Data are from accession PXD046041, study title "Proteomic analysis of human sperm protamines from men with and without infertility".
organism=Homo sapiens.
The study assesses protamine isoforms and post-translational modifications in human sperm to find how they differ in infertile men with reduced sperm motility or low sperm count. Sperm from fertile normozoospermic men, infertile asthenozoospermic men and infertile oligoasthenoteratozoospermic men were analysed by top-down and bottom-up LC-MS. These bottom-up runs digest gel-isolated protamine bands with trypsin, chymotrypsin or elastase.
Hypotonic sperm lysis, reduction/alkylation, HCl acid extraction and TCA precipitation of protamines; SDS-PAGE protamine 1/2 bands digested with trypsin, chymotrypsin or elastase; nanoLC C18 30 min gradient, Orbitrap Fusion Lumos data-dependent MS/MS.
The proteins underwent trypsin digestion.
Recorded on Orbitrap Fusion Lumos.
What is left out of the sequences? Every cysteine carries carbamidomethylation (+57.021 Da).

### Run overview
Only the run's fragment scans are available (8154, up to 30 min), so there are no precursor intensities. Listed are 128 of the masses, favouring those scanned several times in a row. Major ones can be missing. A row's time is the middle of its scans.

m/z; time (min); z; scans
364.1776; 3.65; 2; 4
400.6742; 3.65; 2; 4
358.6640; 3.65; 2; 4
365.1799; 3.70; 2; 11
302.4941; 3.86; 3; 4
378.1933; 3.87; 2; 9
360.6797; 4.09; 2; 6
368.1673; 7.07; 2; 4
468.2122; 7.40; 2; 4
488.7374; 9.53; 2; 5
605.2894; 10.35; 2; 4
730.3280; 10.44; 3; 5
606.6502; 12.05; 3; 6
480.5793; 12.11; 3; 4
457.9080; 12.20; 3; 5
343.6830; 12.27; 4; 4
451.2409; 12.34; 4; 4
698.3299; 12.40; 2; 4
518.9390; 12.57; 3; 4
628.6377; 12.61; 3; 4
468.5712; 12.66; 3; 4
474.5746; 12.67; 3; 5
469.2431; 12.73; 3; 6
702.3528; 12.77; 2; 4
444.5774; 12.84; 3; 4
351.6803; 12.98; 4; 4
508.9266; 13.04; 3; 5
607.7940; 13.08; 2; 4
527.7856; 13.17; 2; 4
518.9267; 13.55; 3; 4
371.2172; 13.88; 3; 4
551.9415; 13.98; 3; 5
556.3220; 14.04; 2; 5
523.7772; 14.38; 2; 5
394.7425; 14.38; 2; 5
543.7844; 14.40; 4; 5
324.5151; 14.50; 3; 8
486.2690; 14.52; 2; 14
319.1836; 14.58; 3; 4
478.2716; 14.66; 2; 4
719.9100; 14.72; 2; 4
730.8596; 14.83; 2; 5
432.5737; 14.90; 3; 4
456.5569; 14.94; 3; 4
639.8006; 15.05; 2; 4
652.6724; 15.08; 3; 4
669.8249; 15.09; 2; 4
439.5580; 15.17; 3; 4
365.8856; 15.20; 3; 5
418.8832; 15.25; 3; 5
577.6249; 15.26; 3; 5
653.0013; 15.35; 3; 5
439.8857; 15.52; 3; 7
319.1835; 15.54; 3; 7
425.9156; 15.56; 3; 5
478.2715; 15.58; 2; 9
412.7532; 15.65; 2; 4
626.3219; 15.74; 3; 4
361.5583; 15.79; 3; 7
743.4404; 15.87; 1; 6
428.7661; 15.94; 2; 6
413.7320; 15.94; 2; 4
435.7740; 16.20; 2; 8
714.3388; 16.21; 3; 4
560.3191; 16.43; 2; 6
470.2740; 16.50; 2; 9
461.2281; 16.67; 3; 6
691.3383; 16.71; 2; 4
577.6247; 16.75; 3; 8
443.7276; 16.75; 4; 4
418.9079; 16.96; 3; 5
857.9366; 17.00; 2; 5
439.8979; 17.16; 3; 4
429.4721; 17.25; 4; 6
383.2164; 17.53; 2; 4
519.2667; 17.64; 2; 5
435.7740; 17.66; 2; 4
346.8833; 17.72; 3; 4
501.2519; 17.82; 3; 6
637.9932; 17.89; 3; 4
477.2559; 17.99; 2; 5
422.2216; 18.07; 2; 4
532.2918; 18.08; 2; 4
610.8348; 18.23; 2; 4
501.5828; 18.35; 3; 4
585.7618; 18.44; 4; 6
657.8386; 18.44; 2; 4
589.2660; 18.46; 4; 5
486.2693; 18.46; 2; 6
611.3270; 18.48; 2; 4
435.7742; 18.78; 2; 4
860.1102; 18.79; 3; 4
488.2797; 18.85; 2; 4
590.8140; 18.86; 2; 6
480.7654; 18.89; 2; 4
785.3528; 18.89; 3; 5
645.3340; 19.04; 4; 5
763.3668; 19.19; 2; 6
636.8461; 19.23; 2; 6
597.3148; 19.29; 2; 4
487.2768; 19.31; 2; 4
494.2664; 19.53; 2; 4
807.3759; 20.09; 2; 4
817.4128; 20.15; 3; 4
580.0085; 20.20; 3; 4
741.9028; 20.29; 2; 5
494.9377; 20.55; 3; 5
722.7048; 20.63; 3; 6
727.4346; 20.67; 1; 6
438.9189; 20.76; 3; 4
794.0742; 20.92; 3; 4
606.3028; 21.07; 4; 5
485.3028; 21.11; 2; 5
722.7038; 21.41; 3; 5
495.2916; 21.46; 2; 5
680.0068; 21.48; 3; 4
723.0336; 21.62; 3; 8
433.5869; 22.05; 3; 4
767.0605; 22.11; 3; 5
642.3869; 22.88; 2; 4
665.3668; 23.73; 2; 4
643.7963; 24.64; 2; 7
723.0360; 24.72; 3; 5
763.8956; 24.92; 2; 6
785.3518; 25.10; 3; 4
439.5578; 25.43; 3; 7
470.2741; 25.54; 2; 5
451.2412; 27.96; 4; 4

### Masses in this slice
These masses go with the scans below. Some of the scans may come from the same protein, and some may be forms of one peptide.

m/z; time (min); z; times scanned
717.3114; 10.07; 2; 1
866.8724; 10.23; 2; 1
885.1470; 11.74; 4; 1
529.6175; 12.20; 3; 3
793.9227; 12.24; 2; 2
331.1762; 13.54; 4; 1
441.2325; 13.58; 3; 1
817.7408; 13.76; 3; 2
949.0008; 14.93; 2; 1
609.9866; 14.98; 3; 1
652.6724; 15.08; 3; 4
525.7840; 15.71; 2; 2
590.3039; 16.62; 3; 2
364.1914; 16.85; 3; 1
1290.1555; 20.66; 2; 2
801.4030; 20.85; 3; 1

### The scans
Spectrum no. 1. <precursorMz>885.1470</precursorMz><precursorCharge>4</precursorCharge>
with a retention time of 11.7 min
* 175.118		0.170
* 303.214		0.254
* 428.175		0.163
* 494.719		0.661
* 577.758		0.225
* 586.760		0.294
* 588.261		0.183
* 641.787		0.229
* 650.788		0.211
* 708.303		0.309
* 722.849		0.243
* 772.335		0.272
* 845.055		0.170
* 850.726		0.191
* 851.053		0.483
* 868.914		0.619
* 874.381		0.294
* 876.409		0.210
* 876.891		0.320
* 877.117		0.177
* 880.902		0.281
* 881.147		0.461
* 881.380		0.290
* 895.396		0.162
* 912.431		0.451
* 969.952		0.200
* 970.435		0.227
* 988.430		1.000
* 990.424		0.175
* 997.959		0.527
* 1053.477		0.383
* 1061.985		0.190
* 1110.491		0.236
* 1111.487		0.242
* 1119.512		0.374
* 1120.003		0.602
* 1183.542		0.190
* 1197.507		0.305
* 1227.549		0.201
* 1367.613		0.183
Candidate peptides:
1. GGQAHHGTQNPSQDQGNSPSGKGLSSQCSN(+0.98)TEKR (prob. 75%)
2. none of these (prob. 25%)
Source protein: Semenogelin-2 (SEMG2, Q02383), if the peptide is right
Ion assignments:
| m/z | ion |
|---|---|
| 175.118 | y_1+ |
| 303.214 | y_2+ |
| 428.175 | internal PSQD |
| 494.719 | b_10++ |
| 577.758 | b_12-H2O++ |
| 586.760 | b_12++ |
| 588.261 | b_6+ |
| 641.787 | b_13-H2O++ |
| 650.788 | b_13++ |
| 708.303 | b_14++ |
| 772.335 | b_15++ |
| 850.726 | y_24+++ |
| 851.053 | y_24+++ iso1 |
| 868.914 | y_16++ |
| 874.381 | b_9+ |
| 880.902 | precursor-NH3++++ |
| 881.147 | precursor-NH3++++ iso1 |
| 895.396 | y_7+ |
| 912.431 | y_17++ |
| 970.435 | b_10-H2O+ |
| 988.430 | b_10+ |
| 997.959 | y_19++ |
| 1053.477 | y_20-NH3++ |
| 1061.985 | y_20++ |
| 1110.491 | y_9+ |
| 1111.487 | y_9+ iso1 |
| 1119.512 | y_21++ |
| 1183.542 | y_22++ |
| 1197.507 | y_10+ |
| 1367.613 | y_12+ |

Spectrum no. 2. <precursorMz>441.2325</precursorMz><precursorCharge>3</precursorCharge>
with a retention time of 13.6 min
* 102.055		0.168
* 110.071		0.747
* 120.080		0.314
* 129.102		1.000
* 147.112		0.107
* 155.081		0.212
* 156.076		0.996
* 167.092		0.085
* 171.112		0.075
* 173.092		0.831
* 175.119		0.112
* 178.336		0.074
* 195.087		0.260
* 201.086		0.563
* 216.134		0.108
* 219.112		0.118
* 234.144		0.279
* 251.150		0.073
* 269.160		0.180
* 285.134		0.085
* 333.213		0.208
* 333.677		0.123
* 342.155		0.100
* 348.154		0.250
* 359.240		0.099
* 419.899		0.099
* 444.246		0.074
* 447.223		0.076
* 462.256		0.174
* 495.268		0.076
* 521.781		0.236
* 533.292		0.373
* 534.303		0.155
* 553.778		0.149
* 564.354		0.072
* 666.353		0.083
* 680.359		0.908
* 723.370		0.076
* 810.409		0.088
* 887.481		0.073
Candidate peptides:
1. SKGHFHM(+15.99)IVIH (prob. 35%)
2. none of these (prob. 65%)
Source protein: Semenogelin-2 (SEMG2, Q02383), if the peptide is right
Ion assignments:
| m/z | ion |
|---|---|
| 110.071 | imm H |
| 120.080 | imm F |
| 156.076 | y_1+ |
| 216.134 | b_2+ |
| 251.150 | y_2-H2O+ |
| 269.160 | y_2+ |
| 342.155 | internal GHF |
| 419.899 | precursor-CH4SO+++ |
| 521.781 | y_9-CH4SO++ |
| 553.778 | y_9++ |
| 564.354 | y_5-CH4SO+ |

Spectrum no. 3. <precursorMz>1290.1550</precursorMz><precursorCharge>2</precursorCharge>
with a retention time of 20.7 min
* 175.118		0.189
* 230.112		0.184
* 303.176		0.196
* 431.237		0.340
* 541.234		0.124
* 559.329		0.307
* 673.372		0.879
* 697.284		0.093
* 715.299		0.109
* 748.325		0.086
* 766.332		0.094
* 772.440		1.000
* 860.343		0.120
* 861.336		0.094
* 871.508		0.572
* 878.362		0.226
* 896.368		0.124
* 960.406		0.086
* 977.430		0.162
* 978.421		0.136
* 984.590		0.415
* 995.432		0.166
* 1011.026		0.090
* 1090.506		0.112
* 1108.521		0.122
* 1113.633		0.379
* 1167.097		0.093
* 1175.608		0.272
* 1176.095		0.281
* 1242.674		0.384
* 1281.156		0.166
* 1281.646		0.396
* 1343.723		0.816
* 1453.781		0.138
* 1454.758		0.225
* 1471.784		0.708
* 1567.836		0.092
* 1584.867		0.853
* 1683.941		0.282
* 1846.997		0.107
Candidate peptides:
1. TQGGSQSSYVLQTEELVVNKQQR (prob. 99%)
Source protein: Semenogelin-2 (SEMG2, Q02383)
Ion assignments:
| m/z | ion |
|---|---|
| 175.118 | y_1+ |
| 230.112 | b_2+ |
| 303.176 | y_2+ |
| 431.237 | y_3+ |
| 541.234 | b_6-H2O+ |
| 559.329 | y_4+ |
| 673.372 | y_5+ |
| 715.299 | b_8-H2O+ |
| 772.440 | y_6+ |
| 871.508 | y_7+ |
| 878.362 | b_9-H2O+ |
| 896.368 | b_9+ |
| 977.430 | b_10-H2O+ |
| 978.421 | b_10-NH3+ |
| 984.590 | y_8+ |
| 995.432 | b_10+ |
| 1011.026 | y_17++ |
| 1090.506 | b_11-H2O+ |
| 1108.521 | b_11+ |
| 1113.633 | y_9+ |
| 1167.097 | y_21-NH3++ |
| 1175.608 | y_21++ |
| 1242.674 | y_10+ |
| 1281.156 | precursor-H2O++ |
| 1281.646 | precursor-NH3++ |
| 1343.723 | y_11+ |
| 1453.781 | y_12-H2O+ |
| 1454.758 | y_12-NH3+ |
| 1471.784 | y_12+ |
| 1567.836 | y_13-NH3+ |
| 1584.867 | y_13+ |
| 1683.941 | y_14+ |
| 1846.997 | y_15+ |

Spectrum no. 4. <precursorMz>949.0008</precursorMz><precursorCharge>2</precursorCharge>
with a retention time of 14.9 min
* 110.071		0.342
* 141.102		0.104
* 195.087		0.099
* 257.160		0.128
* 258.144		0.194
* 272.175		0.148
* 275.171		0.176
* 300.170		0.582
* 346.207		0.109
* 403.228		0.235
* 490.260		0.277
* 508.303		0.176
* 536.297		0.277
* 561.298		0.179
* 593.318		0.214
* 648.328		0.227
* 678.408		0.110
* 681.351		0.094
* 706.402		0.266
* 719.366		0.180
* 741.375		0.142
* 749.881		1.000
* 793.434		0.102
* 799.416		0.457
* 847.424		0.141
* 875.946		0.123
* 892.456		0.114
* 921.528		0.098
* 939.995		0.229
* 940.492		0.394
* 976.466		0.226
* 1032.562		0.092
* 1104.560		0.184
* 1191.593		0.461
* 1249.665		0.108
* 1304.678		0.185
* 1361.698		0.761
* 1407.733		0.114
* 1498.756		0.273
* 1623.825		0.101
Candidate peptides:
1. LWVHGLSKEQASASGAQK (prob. 99%)
Source protein: Semenogelin-2 (SEMG2, Q02383)
Ion assignments:
| m/z | ion |
|---|---|
| 110.071 | imm H |
| 195.087 | internal HG |
| 257.160 | y_2-H2O+ |
| 258.144 | y_2-NH3+ |
| 272.175 | a_2+ |
| 275.171 | y_2+ |
| 300.170 | b_2+ |
| 346.207 | y_3+ |
| 403.228 | y_4+ |
| 490.260 | y_5+ |
| 508.303 | a_4+ |
| 536.297 | b_4+ |
| 561.298 | y_6+ |
| 593.318 | b_5+ |
| 648.328 | y_7+ |
| 678.408 | a_6+ |
| 681.351 | y_14++ |
| 706.402 | b_6+ |
| 719.366 | y_8+ |
| 741.375 | y_15-NH3++ |
| 749.881 | y_15++ |
| 793.434 | b_7+ |
| 799.416 | y_16++ |
| 847.424 | y_9+ |
| 875.946 | b_17++ |
| 892.456 | y_17++ |
| 921.528 | b_8+ |
| 939.995 | precursor-H2O++ |
| 940.492 | precursor-NH3++ |
| 976.466 | y_10+ |
| 1032.562 | b_9-H2O+ |
| 1104.560 | y_11+ |
| 1191.593 | y_12+ |
| 1249.665 | b_11+ |
| 1304.678 | y_13+ |
| 1361.698 | y_14+ |
| 1407.733 | b_13+ |
| 1498.756 | y_15+ |

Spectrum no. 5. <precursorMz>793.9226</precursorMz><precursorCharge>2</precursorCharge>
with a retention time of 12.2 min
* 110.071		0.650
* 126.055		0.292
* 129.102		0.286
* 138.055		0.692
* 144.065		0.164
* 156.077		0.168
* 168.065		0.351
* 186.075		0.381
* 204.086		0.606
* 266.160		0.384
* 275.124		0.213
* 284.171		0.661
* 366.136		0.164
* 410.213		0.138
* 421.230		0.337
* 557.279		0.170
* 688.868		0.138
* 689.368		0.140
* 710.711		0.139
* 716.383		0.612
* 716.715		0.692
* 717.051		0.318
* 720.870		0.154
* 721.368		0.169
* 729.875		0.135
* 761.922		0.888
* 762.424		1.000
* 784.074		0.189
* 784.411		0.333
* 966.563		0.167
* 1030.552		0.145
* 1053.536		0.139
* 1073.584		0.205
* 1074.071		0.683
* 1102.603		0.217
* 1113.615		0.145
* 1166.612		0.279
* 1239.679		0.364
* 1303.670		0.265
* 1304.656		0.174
Candidate peptides:
1. SKGHFHM(+15.99)IVIHHK (prob. 99%)
Source protein: Semenogelin-2 (SEMG2, Q02383)
Ion assignments:
| m/z | ion |
|---|---|
| 110.071 | imm H |
| 129.102 | y_1-H2O+ |
| 266.160 | y_2-H2O+ |
| 284.171 | y_2+ |
| 410.213 | b_4+ |
| 421.230 | y_3+ |
| 557.279 | b_5+ |
| 720.870 | b_12++ |
| 721.368 | b_12++ iso1 |
| 761.922 | precursor-CH4SO++ |
| 762.424 | precursor-CH4SO++ iso1 |
| 966.563 | y_8-CH4SO+ |
| 1030.552 | y_8+ |
| 1053.536 | b_9+ |
| 1166.612 | b_10+ |
| 1239.679 | b_11-CH4SO+ |
| 1303.670 | b_11+ |

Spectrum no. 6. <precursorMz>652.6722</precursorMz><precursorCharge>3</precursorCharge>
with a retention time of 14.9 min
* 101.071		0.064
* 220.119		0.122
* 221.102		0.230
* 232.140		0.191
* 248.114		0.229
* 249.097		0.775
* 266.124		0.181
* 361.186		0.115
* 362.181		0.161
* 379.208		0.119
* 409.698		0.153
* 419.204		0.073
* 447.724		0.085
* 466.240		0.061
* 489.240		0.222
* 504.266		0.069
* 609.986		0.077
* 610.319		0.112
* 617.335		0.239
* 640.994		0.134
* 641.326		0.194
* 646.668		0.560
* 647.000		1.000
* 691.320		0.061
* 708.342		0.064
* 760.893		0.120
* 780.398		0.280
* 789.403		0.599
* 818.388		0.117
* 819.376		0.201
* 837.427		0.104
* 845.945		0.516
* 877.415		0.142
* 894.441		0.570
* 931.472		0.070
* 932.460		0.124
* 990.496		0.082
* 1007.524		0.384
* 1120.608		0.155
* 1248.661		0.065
Candidate peptides:
1. QHLGGSQQLLNYKQEGR (prob. 99%)
Source protein: Semenogelin-2 (SEMG2, Q02383)
Ion assignments:
| m/z | ion |
|---|---|
| 101.071 | a_1+ |
| 232.140 | y_2+ |
| 248.114 | b_2-H2O+ |
| 249.097 | b_2-NH3+ |
| 266.124 | b_2+ |
| 361.186 | y_3+ |
| 362.181 | b_3-NH3+ |
| 379.208 | b_3+ |
| 409.698 | b_8-H2O++ |
| 419.204 | b_4-NH3+ |
| 447.724 | y_7++ |
| 466.240 | b_9-H2O++ |
| 489.240 | y_4+ |
| 504.266 | y_8++ |
| 609.986 | y_16+++ |
| 610.319 | y_16+++ iso1 |
| 617.335 | y_5+ |
| 646.668 | precursor-H2O+++ |
| 647.000 | precursor-NH3+++ |
| 691.320 | b_7-NH3+ |
| 708.342 | b_7+ |
| 760.893 | y_13++ |
| 780.398 | y_6+ |
| 789.403 | y_14++ |
| 818.388 | b_8-H2O+ |
| 819.376 | b_8-NH3+ |
| 837.427 | y_15-NH3++ |
| 845.945 | y_15++ |
| 877.415 | y_7-NH3+ |
| 894.441 | y_7+ |
| 931.472 | b_9-H2O+ |
| 932.460 | b_9-NH3+ |
| 990.496 | y_8-NH3+ |
| 1007.524 | y_8+ |
| 1120.608 | y_9+ |
| 1248.661 | y_10+ |

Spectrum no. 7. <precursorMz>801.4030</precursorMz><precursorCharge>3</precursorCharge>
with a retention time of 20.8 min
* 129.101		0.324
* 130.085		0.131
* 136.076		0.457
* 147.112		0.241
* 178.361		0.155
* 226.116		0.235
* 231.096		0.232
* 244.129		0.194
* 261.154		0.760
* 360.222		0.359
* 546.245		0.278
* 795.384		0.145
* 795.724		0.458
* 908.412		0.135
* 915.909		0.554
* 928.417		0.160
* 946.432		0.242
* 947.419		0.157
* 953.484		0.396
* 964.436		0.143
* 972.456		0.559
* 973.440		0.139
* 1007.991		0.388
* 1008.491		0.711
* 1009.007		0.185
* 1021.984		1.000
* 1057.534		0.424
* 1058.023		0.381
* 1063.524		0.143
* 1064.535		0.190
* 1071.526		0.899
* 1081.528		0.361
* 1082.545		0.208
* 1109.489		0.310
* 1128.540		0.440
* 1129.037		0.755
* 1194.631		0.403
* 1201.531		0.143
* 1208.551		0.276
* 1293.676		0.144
Candidate peptides:
1. GRTQGGSQSSYVLQTEELVVNK + a sodium ion in place of a proton (+21.982 Da) (site open) (prob. 40%)
2. none of these (prob. 60%)
Source protein: Semenogelin-2 (SEMG2, Q02383), if the peptide is right
Ion assignments:
| m/z | ion |
|---|---|
| 129.101 | y_1-H2O+ |
| 130.085 | y_1-NH3+ |
| 136.076 | imm Y |
| 147.112 | y_1+ |
| 244.129 | y_2-NH3+ |
| 261.154 | y_2+ |
| 360.222 | y_3+ |
| 546.245 | b_11-H2O++ |
| 795.724 | precursor-NH3+++ |
| 915.909 | b_17++ |
| 928.417 | b_10-H2O+ |
| 946.432 | b_10+ |
| 953.484 | y_8+ |
| 972.456 | b_18++ |
| 1021.984 | b_19++ |
| 1063.524 | y_9-H2O+ |
| 1071.526 | b_20++ |
| 1109.489 | b_11+ |
| 1128.540 | b_21++ |
| 1129.037 | b_21++ iso1 |
| 1194.631 | y_10+ |
| 1208.551 | b_12+ |

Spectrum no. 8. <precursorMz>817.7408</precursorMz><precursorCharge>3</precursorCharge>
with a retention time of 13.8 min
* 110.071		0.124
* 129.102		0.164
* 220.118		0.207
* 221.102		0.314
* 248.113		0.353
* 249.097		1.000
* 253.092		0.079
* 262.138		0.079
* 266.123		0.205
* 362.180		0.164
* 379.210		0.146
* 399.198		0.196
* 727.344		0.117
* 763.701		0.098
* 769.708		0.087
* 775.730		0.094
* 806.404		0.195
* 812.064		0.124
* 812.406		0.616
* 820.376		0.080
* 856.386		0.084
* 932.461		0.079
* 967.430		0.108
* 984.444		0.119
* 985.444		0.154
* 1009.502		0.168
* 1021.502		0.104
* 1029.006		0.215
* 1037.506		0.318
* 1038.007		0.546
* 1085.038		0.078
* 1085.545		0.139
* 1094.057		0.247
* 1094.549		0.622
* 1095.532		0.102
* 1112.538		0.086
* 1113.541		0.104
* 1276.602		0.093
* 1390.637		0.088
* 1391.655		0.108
Relative to scan 6, the neutral mass is about 495.21 Da heavier. Shared peaks include that scan's b_2+ and b_3+. Moved by the same mass: that scan's y_2+ to 727.344 (y_6+ here), y_3+ to 856.386 (y_7+ here), y_4+ to 984.444 (y_8+ here), y_5+ to 1112.538 (y_9+ here).
Candidate peptides:
1. QHLGGSQQLLNYKQEGRDHDK (prob. 90%)
Source protein: Semenogelin-2 (SEMG2, Q02383)
Ion assignments:
| m/z | ion |
|---|---|
| 110.071 | imm H |
| 129.102 | y_1-H2O+ |
| 248.113 | b_2-H2O+ |
| 249.097 | b_2-NH3+ |
| 253.092 | internal DH |
| 262.138 | y_2+ |
| 266.123 | b_2+ |
| 362.180 | b_3-NH3+ |
| 379.210 | b_3+ |
| 399.198 | y_3+ |
| 727.344 | y_6+ |
| 812.064 | precursor-NH3+++ |
| 856.386 | y_7+ |
| 932.461 | b_9-NH3+ |
| 984.444 | y_8+ |
| 1085.038 | y_19-NH3++ |
| 1085.545 | y_19-NH3++ iso1 |
| 1095.532 | b_19++ |
| 1112.538 | y_9+ |
| 1113.541 | y_9+ iso1 |

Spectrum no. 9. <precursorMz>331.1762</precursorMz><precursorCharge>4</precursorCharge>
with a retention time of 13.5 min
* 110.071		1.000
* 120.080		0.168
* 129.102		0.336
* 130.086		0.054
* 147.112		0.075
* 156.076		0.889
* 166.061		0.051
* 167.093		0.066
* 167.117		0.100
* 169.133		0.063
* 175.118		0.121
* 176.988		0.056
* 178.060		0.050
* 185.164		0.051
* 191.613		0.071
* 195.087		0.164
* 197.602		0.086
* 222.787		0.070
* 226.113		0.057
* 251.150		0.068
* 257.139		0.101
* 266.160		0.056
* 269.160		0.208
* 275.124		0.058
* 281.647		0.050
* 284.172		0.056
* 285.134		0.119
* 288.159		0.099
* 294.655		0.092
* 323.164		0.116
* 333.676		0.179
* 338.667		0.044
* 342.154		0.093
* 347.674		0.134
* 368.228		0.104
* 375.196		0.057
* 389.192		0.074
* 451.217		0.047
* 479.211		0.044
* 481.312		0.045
Candidate peptides:
1. SKGHFHM(+15.99)IVIH (prob. 95%)
Source protein: Semenogelin-2 (SEMG2, Q02383)
Ion assignments:
| m/z | ion |
|---|---|
| 110.071 | imm H |
| 120.080 | imm F |
| 156.076 | y_1+ |
| 167.093 | internal GH-CO |
| 195.087 | internal GH |
| 251.150 | y_2-H2O+ |
| 257.139 | internal HF-CO |
| 269.160 | y_2+ |
| 285.134 | internal HF |
| 338.667 | b_6-H2O++ |
| 342.154 | internal GHF |
| 347.674 | b_6++ |
| 368.228 | y_3+ |
| 479.211 | internal GHFH |
| 481.312 | y_4+ |

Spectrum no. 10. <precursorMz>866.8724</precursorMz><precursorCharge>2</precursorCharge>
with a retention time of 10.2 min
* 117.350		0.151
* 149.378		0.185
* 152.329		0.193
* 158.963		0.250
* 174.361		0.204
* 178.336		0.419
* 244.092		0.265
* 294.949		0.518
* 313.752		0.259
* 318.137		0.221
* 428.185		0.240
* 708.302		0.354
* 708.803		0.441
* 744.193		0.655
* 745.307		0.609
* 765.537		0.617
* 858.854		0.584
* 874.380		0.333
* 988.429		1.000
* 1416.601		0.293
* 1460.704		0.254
Candidate peptides:
1. GGQAHHGTQNPSQDQGN (prob. 60%)
2. none of these (prob. 40%)
Source protein: Semenogelin-2 (SEMG2, Q02383), if the peptide is right
Ion assignments:
| m/z | ion |
|---|---|
| 318.137 | y_3+ |
| 708.302 | b_14++ |
| 708.803 | b_14++ iso1 |
| 745.307 | y_7+ |
| 874.380 | b_9+ |
| 988.429 | b_10+ |

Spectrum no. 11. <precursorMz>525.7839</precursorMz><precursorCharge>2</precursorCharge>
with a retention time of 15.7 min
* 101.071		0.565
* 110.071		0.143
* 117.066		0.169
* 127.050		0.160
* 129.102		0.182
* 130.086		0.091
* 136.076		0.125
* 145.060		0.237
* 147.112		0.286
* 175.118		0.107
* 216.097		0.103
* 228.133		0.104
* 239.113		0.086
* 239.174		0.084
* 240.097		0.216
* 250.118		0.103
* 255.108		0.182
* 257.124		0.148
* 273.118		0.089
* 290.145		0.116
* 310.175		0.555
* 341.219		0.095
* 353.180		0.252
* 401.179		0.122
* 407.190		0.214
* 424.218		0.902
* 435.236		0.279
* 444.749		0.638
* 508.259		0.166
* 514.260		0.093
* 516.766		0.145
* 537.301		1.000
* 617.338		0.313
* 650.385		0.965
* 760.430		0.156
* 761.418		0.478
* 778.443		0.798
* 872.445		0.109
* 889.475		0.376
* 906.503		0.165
Candidate peptides:
1. GSQQLLNYK (prob. 99%)
Source protein: Semenogelin-2 (SEMG2, Q02383)
Ion assignments:
| m/z | ion |
|---|---|
| 101.071 | imm Q |
| 117.066 | a_2+ |
| 127.050 | b_2-H2O+ |
| 129.102 | y_1-H2O+ |
| 130.086 | y_1-NH3+ |
| 136.076 | imm Y |
| 145.060 | b_2+ |
| 147.112 | y_1+ |
| 216.097 | internal SQ |
| 228.133 | internal LN |
| 255.108 | b_3-H2O+ |
| 257.124 | internal QQ |
| 273.118 | b_3+ |
| 310.175 | y_2+ |
| 341.219 | internal LLN |
| 401.179 | b_4+ |
| 407.190 | y_3-NH3+ |
| 424.218 | y_3+ |
| 514.260 | b_5+ |
| 537.301 | y_4+ |
| 650.385 | y_5+ |
| 761.418 | y_6-NH3+ |
| 778.443 | y_6+ |
| 889.475 | y_7-NH3+ |
| 906.503 | y_7+ |

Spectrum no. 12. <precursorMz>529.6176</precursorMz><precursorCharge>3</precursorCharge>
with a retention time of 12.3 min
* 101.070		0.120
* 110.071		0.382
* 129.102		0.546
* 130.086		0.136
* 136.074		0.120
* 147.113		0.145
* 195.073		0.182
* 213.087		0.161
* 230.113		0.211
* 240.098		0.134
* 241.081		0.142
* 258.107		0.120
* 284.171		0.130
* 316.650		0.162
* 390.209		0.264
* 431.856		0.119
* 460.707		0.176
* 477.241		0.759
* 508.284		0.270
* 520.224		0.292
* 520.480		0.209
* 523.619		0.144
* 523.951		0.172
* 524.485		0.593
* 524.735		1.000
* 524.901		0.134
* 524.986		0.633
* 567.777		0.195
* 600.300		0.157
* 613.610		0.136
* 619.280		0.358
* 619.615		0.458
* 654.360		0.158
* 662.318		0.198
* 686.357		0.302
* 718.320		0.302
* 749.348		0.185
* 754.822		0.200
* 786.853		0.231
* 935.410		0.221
Candidate peptides:
1. SKGHFHM(+15.99)IVIHHK (prob. 30%)
2. none of these (prob. 70%)
Source protein: Semenogelin-2 (SEMG2, Q02383), if the peptide is right
Ion assignments:
| m/z | ion |
|---|---|
| 110.071 | imm H |
| 129.102 | y_1-H2O+ |
| 130.086 | y_1-NH3+ |
| 147.113 | y_1+ |
| 284.171 | y_2+ |
| 508.284 | precursor-CH4SO+++ |
| 523.619 | precursor-H2O+++ |
| 523.951 | precursor-NH3+++ |
| 654.360 | y_11-CH4SO++ |
| 686.357 | y_11++ |

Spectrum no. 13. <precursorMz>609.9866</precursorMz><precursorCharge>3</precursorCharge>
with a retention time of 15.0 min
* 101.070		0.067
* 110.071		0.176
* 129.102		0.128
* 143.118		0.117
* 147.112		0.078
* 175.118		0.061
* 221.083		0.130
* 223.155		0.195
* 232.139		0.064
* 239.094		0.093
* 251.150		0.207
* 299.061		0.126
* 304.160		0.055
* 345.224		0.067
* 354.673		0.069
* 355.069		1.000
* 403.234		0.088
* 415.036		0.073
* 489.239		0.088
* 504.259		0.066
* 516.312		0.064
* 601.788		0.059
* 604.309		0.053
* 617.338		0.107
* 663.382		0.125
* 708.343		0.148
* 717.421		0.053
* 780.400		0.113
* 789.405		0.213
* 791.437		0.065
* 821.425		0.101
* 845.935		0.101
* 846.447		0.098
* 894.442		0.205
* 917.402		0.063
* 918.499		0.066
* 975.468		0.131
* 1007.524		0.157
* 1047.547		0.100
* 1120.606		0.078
Against scan 6, this peptide measures about 128.06 Da lighter. Recurring here: scan 6's y_5+, y_6+, y_7+, y_8+, y_8++, y_9+, y_14++ and y_15++. Moved by the same mass: scan 6's b_3+ to 251.150 (b_2+ here).
Candidate peptides:
1. HLGGSQQLLNYKQEGR (prob. 99%)
Source protein: Semenogelin-2 (SEMG2, Q02383)
Ion assignments:
| m/z | ion |
|---|---|
| 101.070 | imm Q |
| 110.071 | imm H |
| 175.118 | y_1+ |
| 223.155 | a_2+ |
| 232.139 | y_2+ |
| 251.150 | b_2+ |
| 354.673 | b_7++ |
| 489.239 | y_4+ |
| 504.259 | y_8++ |
| 604.309 | precursor-NH3+++ |
| 617.338 | y_5+ |
| 708.343 | b_7+ |
| 780.400 | y_6+ |
| 789.405 | y_14++ |
| 821.425 | b_8+ |
| 845.935 | y_15++ |
| 894.442 | y_7+ |
| 1007.524 | y_8+ |
| 1120.606 | y_9+ |

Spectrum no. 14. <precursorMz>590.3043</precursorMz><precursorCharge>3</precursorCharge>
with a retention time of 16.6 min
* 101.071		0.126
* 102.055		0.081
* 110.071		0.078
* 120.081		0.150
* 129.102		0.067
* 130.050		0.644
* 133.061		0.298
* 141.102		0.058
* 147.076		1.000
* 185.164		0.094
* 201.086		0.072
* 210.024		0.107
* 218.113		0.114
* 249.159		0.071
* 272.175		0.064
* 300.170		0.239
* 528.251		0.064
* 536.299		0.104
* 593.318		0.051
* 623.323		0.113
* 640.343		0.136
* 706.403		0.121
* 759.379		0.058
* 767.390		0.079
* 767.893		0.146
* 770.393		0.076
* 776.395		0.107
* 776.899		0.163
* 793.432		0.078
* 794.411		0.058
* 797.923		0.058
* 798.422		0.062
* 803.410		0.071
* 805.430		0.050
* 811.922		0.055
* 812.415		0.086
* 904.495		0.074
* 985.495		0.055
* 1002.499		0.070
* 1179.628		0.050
Against scan 4, this peptide measures about 128.10 Da lighter. The peaks in common include scan 4's b_2+, b_4+, b_5+, b_6+ and b_7+. Shifted by that mass: scan 4's y_2+ to 147.076 (y_1+ here), y_3+ to 218.113 (y_2+ here).
Candidate peptides:
1. LWVHGLSKEQASASGAQ (prob. 90%)
Source protein: Semenogelin-2 (SEMG2, Q02383)
Ion assignments:
| m/z | ion |
|---|---|
| 101.071 | imm Q |
| 102.055 | imm E |
| 110.071 | imm H |
| 130.050 | y_1-NH3+ |
| 147.076 | y_1+ |
| 201.086 | y_2-NH3+ |
| 218.113 | y_2+ |
| 272.175 | a_2+ |
| 300.170 | b_2+ |
| 536.299 | b_4+ |
| 593.318 | b_5+ |
| 706.403 | b_6+ |
| 767.390 | b_15-H2O++ |
| 767.893 | b_15-H2O++ iso1 |
| 776.395 | b_15++ |
| 776.899 | b_15++ iso1 |
| 793.432 | b_7+ |
| 803.410 | b_16-NH3++ |
| 811.922 | b_16++ |
| 904.495 | b_8-NH3+ |

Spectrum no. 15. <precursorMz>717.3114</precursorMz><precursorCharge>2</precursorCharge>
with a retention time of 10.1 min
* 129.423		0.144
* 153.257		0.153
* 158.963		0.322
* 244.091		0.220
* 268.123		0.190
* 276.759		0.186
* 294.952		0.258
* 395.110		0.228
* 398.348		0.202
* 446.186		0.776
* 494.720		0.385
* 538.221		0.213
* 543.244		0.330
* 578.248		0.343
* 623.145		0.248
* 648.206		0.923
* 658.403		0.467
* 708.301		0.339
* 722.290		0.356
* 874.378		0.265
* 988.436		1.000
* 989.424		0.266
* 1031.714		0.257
Candidate peptides:
1. GGQAHHGTQNPSQD (prob. 60%)
2. none of these (prob. 40%)
Source protein: Semenogelin-2 (SEMG2, Q02383), if the peptide is right
Ion assignments:
| m/z | ion |
|---|---|
| 244.091 | y_2-H2O+ |
| 446.186 | y_4+ |
| 494.720 | b_10++ |
| 543.244 | b_11++ |
| 578.248 | b_12-NH3++ |
| 708.301 | precursor-H2O++ |
| 874.378 | b_9+ |
| 988.436 | b_10+ |

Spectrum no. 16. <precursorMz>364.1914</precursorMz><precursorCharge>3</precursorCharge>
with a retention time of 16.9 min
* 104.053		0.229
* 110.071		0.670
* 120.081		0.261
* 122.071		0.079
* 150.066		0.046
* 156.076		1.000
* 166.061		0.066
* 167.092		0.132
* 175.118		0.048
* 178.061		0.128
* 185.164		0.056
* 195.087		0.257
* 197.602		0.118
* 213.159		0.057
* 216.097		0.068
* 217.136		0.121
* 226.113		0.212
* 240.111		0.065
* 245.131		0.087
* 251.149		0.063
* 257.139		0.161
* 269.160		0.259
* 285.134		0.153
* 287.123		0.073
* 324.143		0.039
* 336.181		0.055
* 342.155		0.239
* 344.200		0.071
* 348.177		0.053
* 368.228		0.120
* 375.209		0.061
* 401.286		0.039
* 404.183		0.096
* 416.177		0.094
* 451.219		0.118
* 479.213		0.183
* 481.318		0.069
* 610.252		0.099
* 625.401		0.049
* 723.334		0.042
Relative to scan 9, the neutral mass is about 231.12 Da lighter. Shared peaks include that scan's y_1+, y_2+ and y_3+.
Candidate peptides:
1. GHFHMIVIH (prob. 99%)
Source protein: Semenogelin-2 (SEMG2, Q02383)
Ion assignments:
| m/z | ion |
|---|---|
| 104.053 | imm M |
| 110.071 | imm H |
| 120.081 | imm F |
| 156.076 | y_1+ |
| 167.092 | a_2+ |
| 185.164 | internal IV-CO |
| 195.087 | b_2+ |
| 213.159 | internal IV |
| 217.136 | internal MI-CO |
| 240.111 | b_4++ |
| 245.131 | internal MI |
| 251.149 | y_2-H2O+ |
| 257.139 | internal HF-CO |
| 269.160 | y_2+ |
| 285.134 | internal HF |
| 324.143 | b_3-H2O+ |
| 342.155 | b_3+ |
| 344.200 | internal MIV |
| 368.228 | y_3+ |
| 375.209 | y_6++ |
| 416.177 | internal FHM |
| 451.219 | a_4+ |
| 479.213 | b_4+ |
| 610.252 | b_5+ |
| 723.334 | b_6+ |

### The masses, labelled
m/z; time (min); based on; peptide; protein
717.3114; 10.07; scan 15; GGQAHHGTQNPSQD (uncertain); SEMG2, if the peptide is right
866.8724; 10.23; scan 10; GGQAHHGTQNPSQDQGN (uncertain); SEMG2, if the peptide is right
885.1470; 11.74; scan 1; GGQAHHGTQNPSQDQGNSPSGKGLSSQCSN(+0.98)TEKR (uncertain); SEMG2, if the peptide is right
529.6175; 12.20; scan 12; SKGHFHM(+15.99)IVIHHK (only a guess); SEMG2, if the peptide is right
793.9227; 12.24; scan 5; SKGHFHM(+15.99)IVIHHK; SEMG2
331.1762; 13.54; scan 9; SKGHFHM(+15.99)IVIH; SEMG2
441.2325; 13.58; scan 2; SKGHFHM(+15.99)IVIH (only a guess); SEMG2, if the peptide is right
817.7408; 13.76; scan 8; QHLGGSQQLLNYKQEGRDHDK; SEMG2
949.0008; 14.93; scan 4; LWVHGLSKEQASASGAQK; SEMG2
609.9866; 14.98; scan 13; HLGGSQQLLNYKQEGR; SEMG2
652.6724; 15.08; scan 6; QHLGGSQQLLNYKQEGR; SEMG2
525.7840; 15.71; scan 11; GSQQLLNYK; SEMG2
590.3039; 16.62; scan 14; LWVHGLSKEQASASGAQ; SEMG2
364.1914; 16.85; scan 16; GHFHMIVIH; SEMG2
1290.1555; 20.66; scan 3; TQGGSQSSYVLQTEELVVNKQQR; SEMG2
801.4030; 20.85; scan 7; GRTQGGSQSSYVLQTEELVVNK, carrying a sodium ion in place of a proton (+21.982 Da) at an undetermined site (only a guess); SEMG2, if the peptide is right

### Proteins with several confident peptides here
- Scans 3, 4, 5, 6, 8, 9, 11, 13, 14 and 16: 10 peptides of Semenogelin-2 (SEMG2, Q02383). These scans cover residues 98-131, 166-183 and 186-208 of its 582 residues. Scans 1, 2, 7, 10, 12 and 15 may belong here too.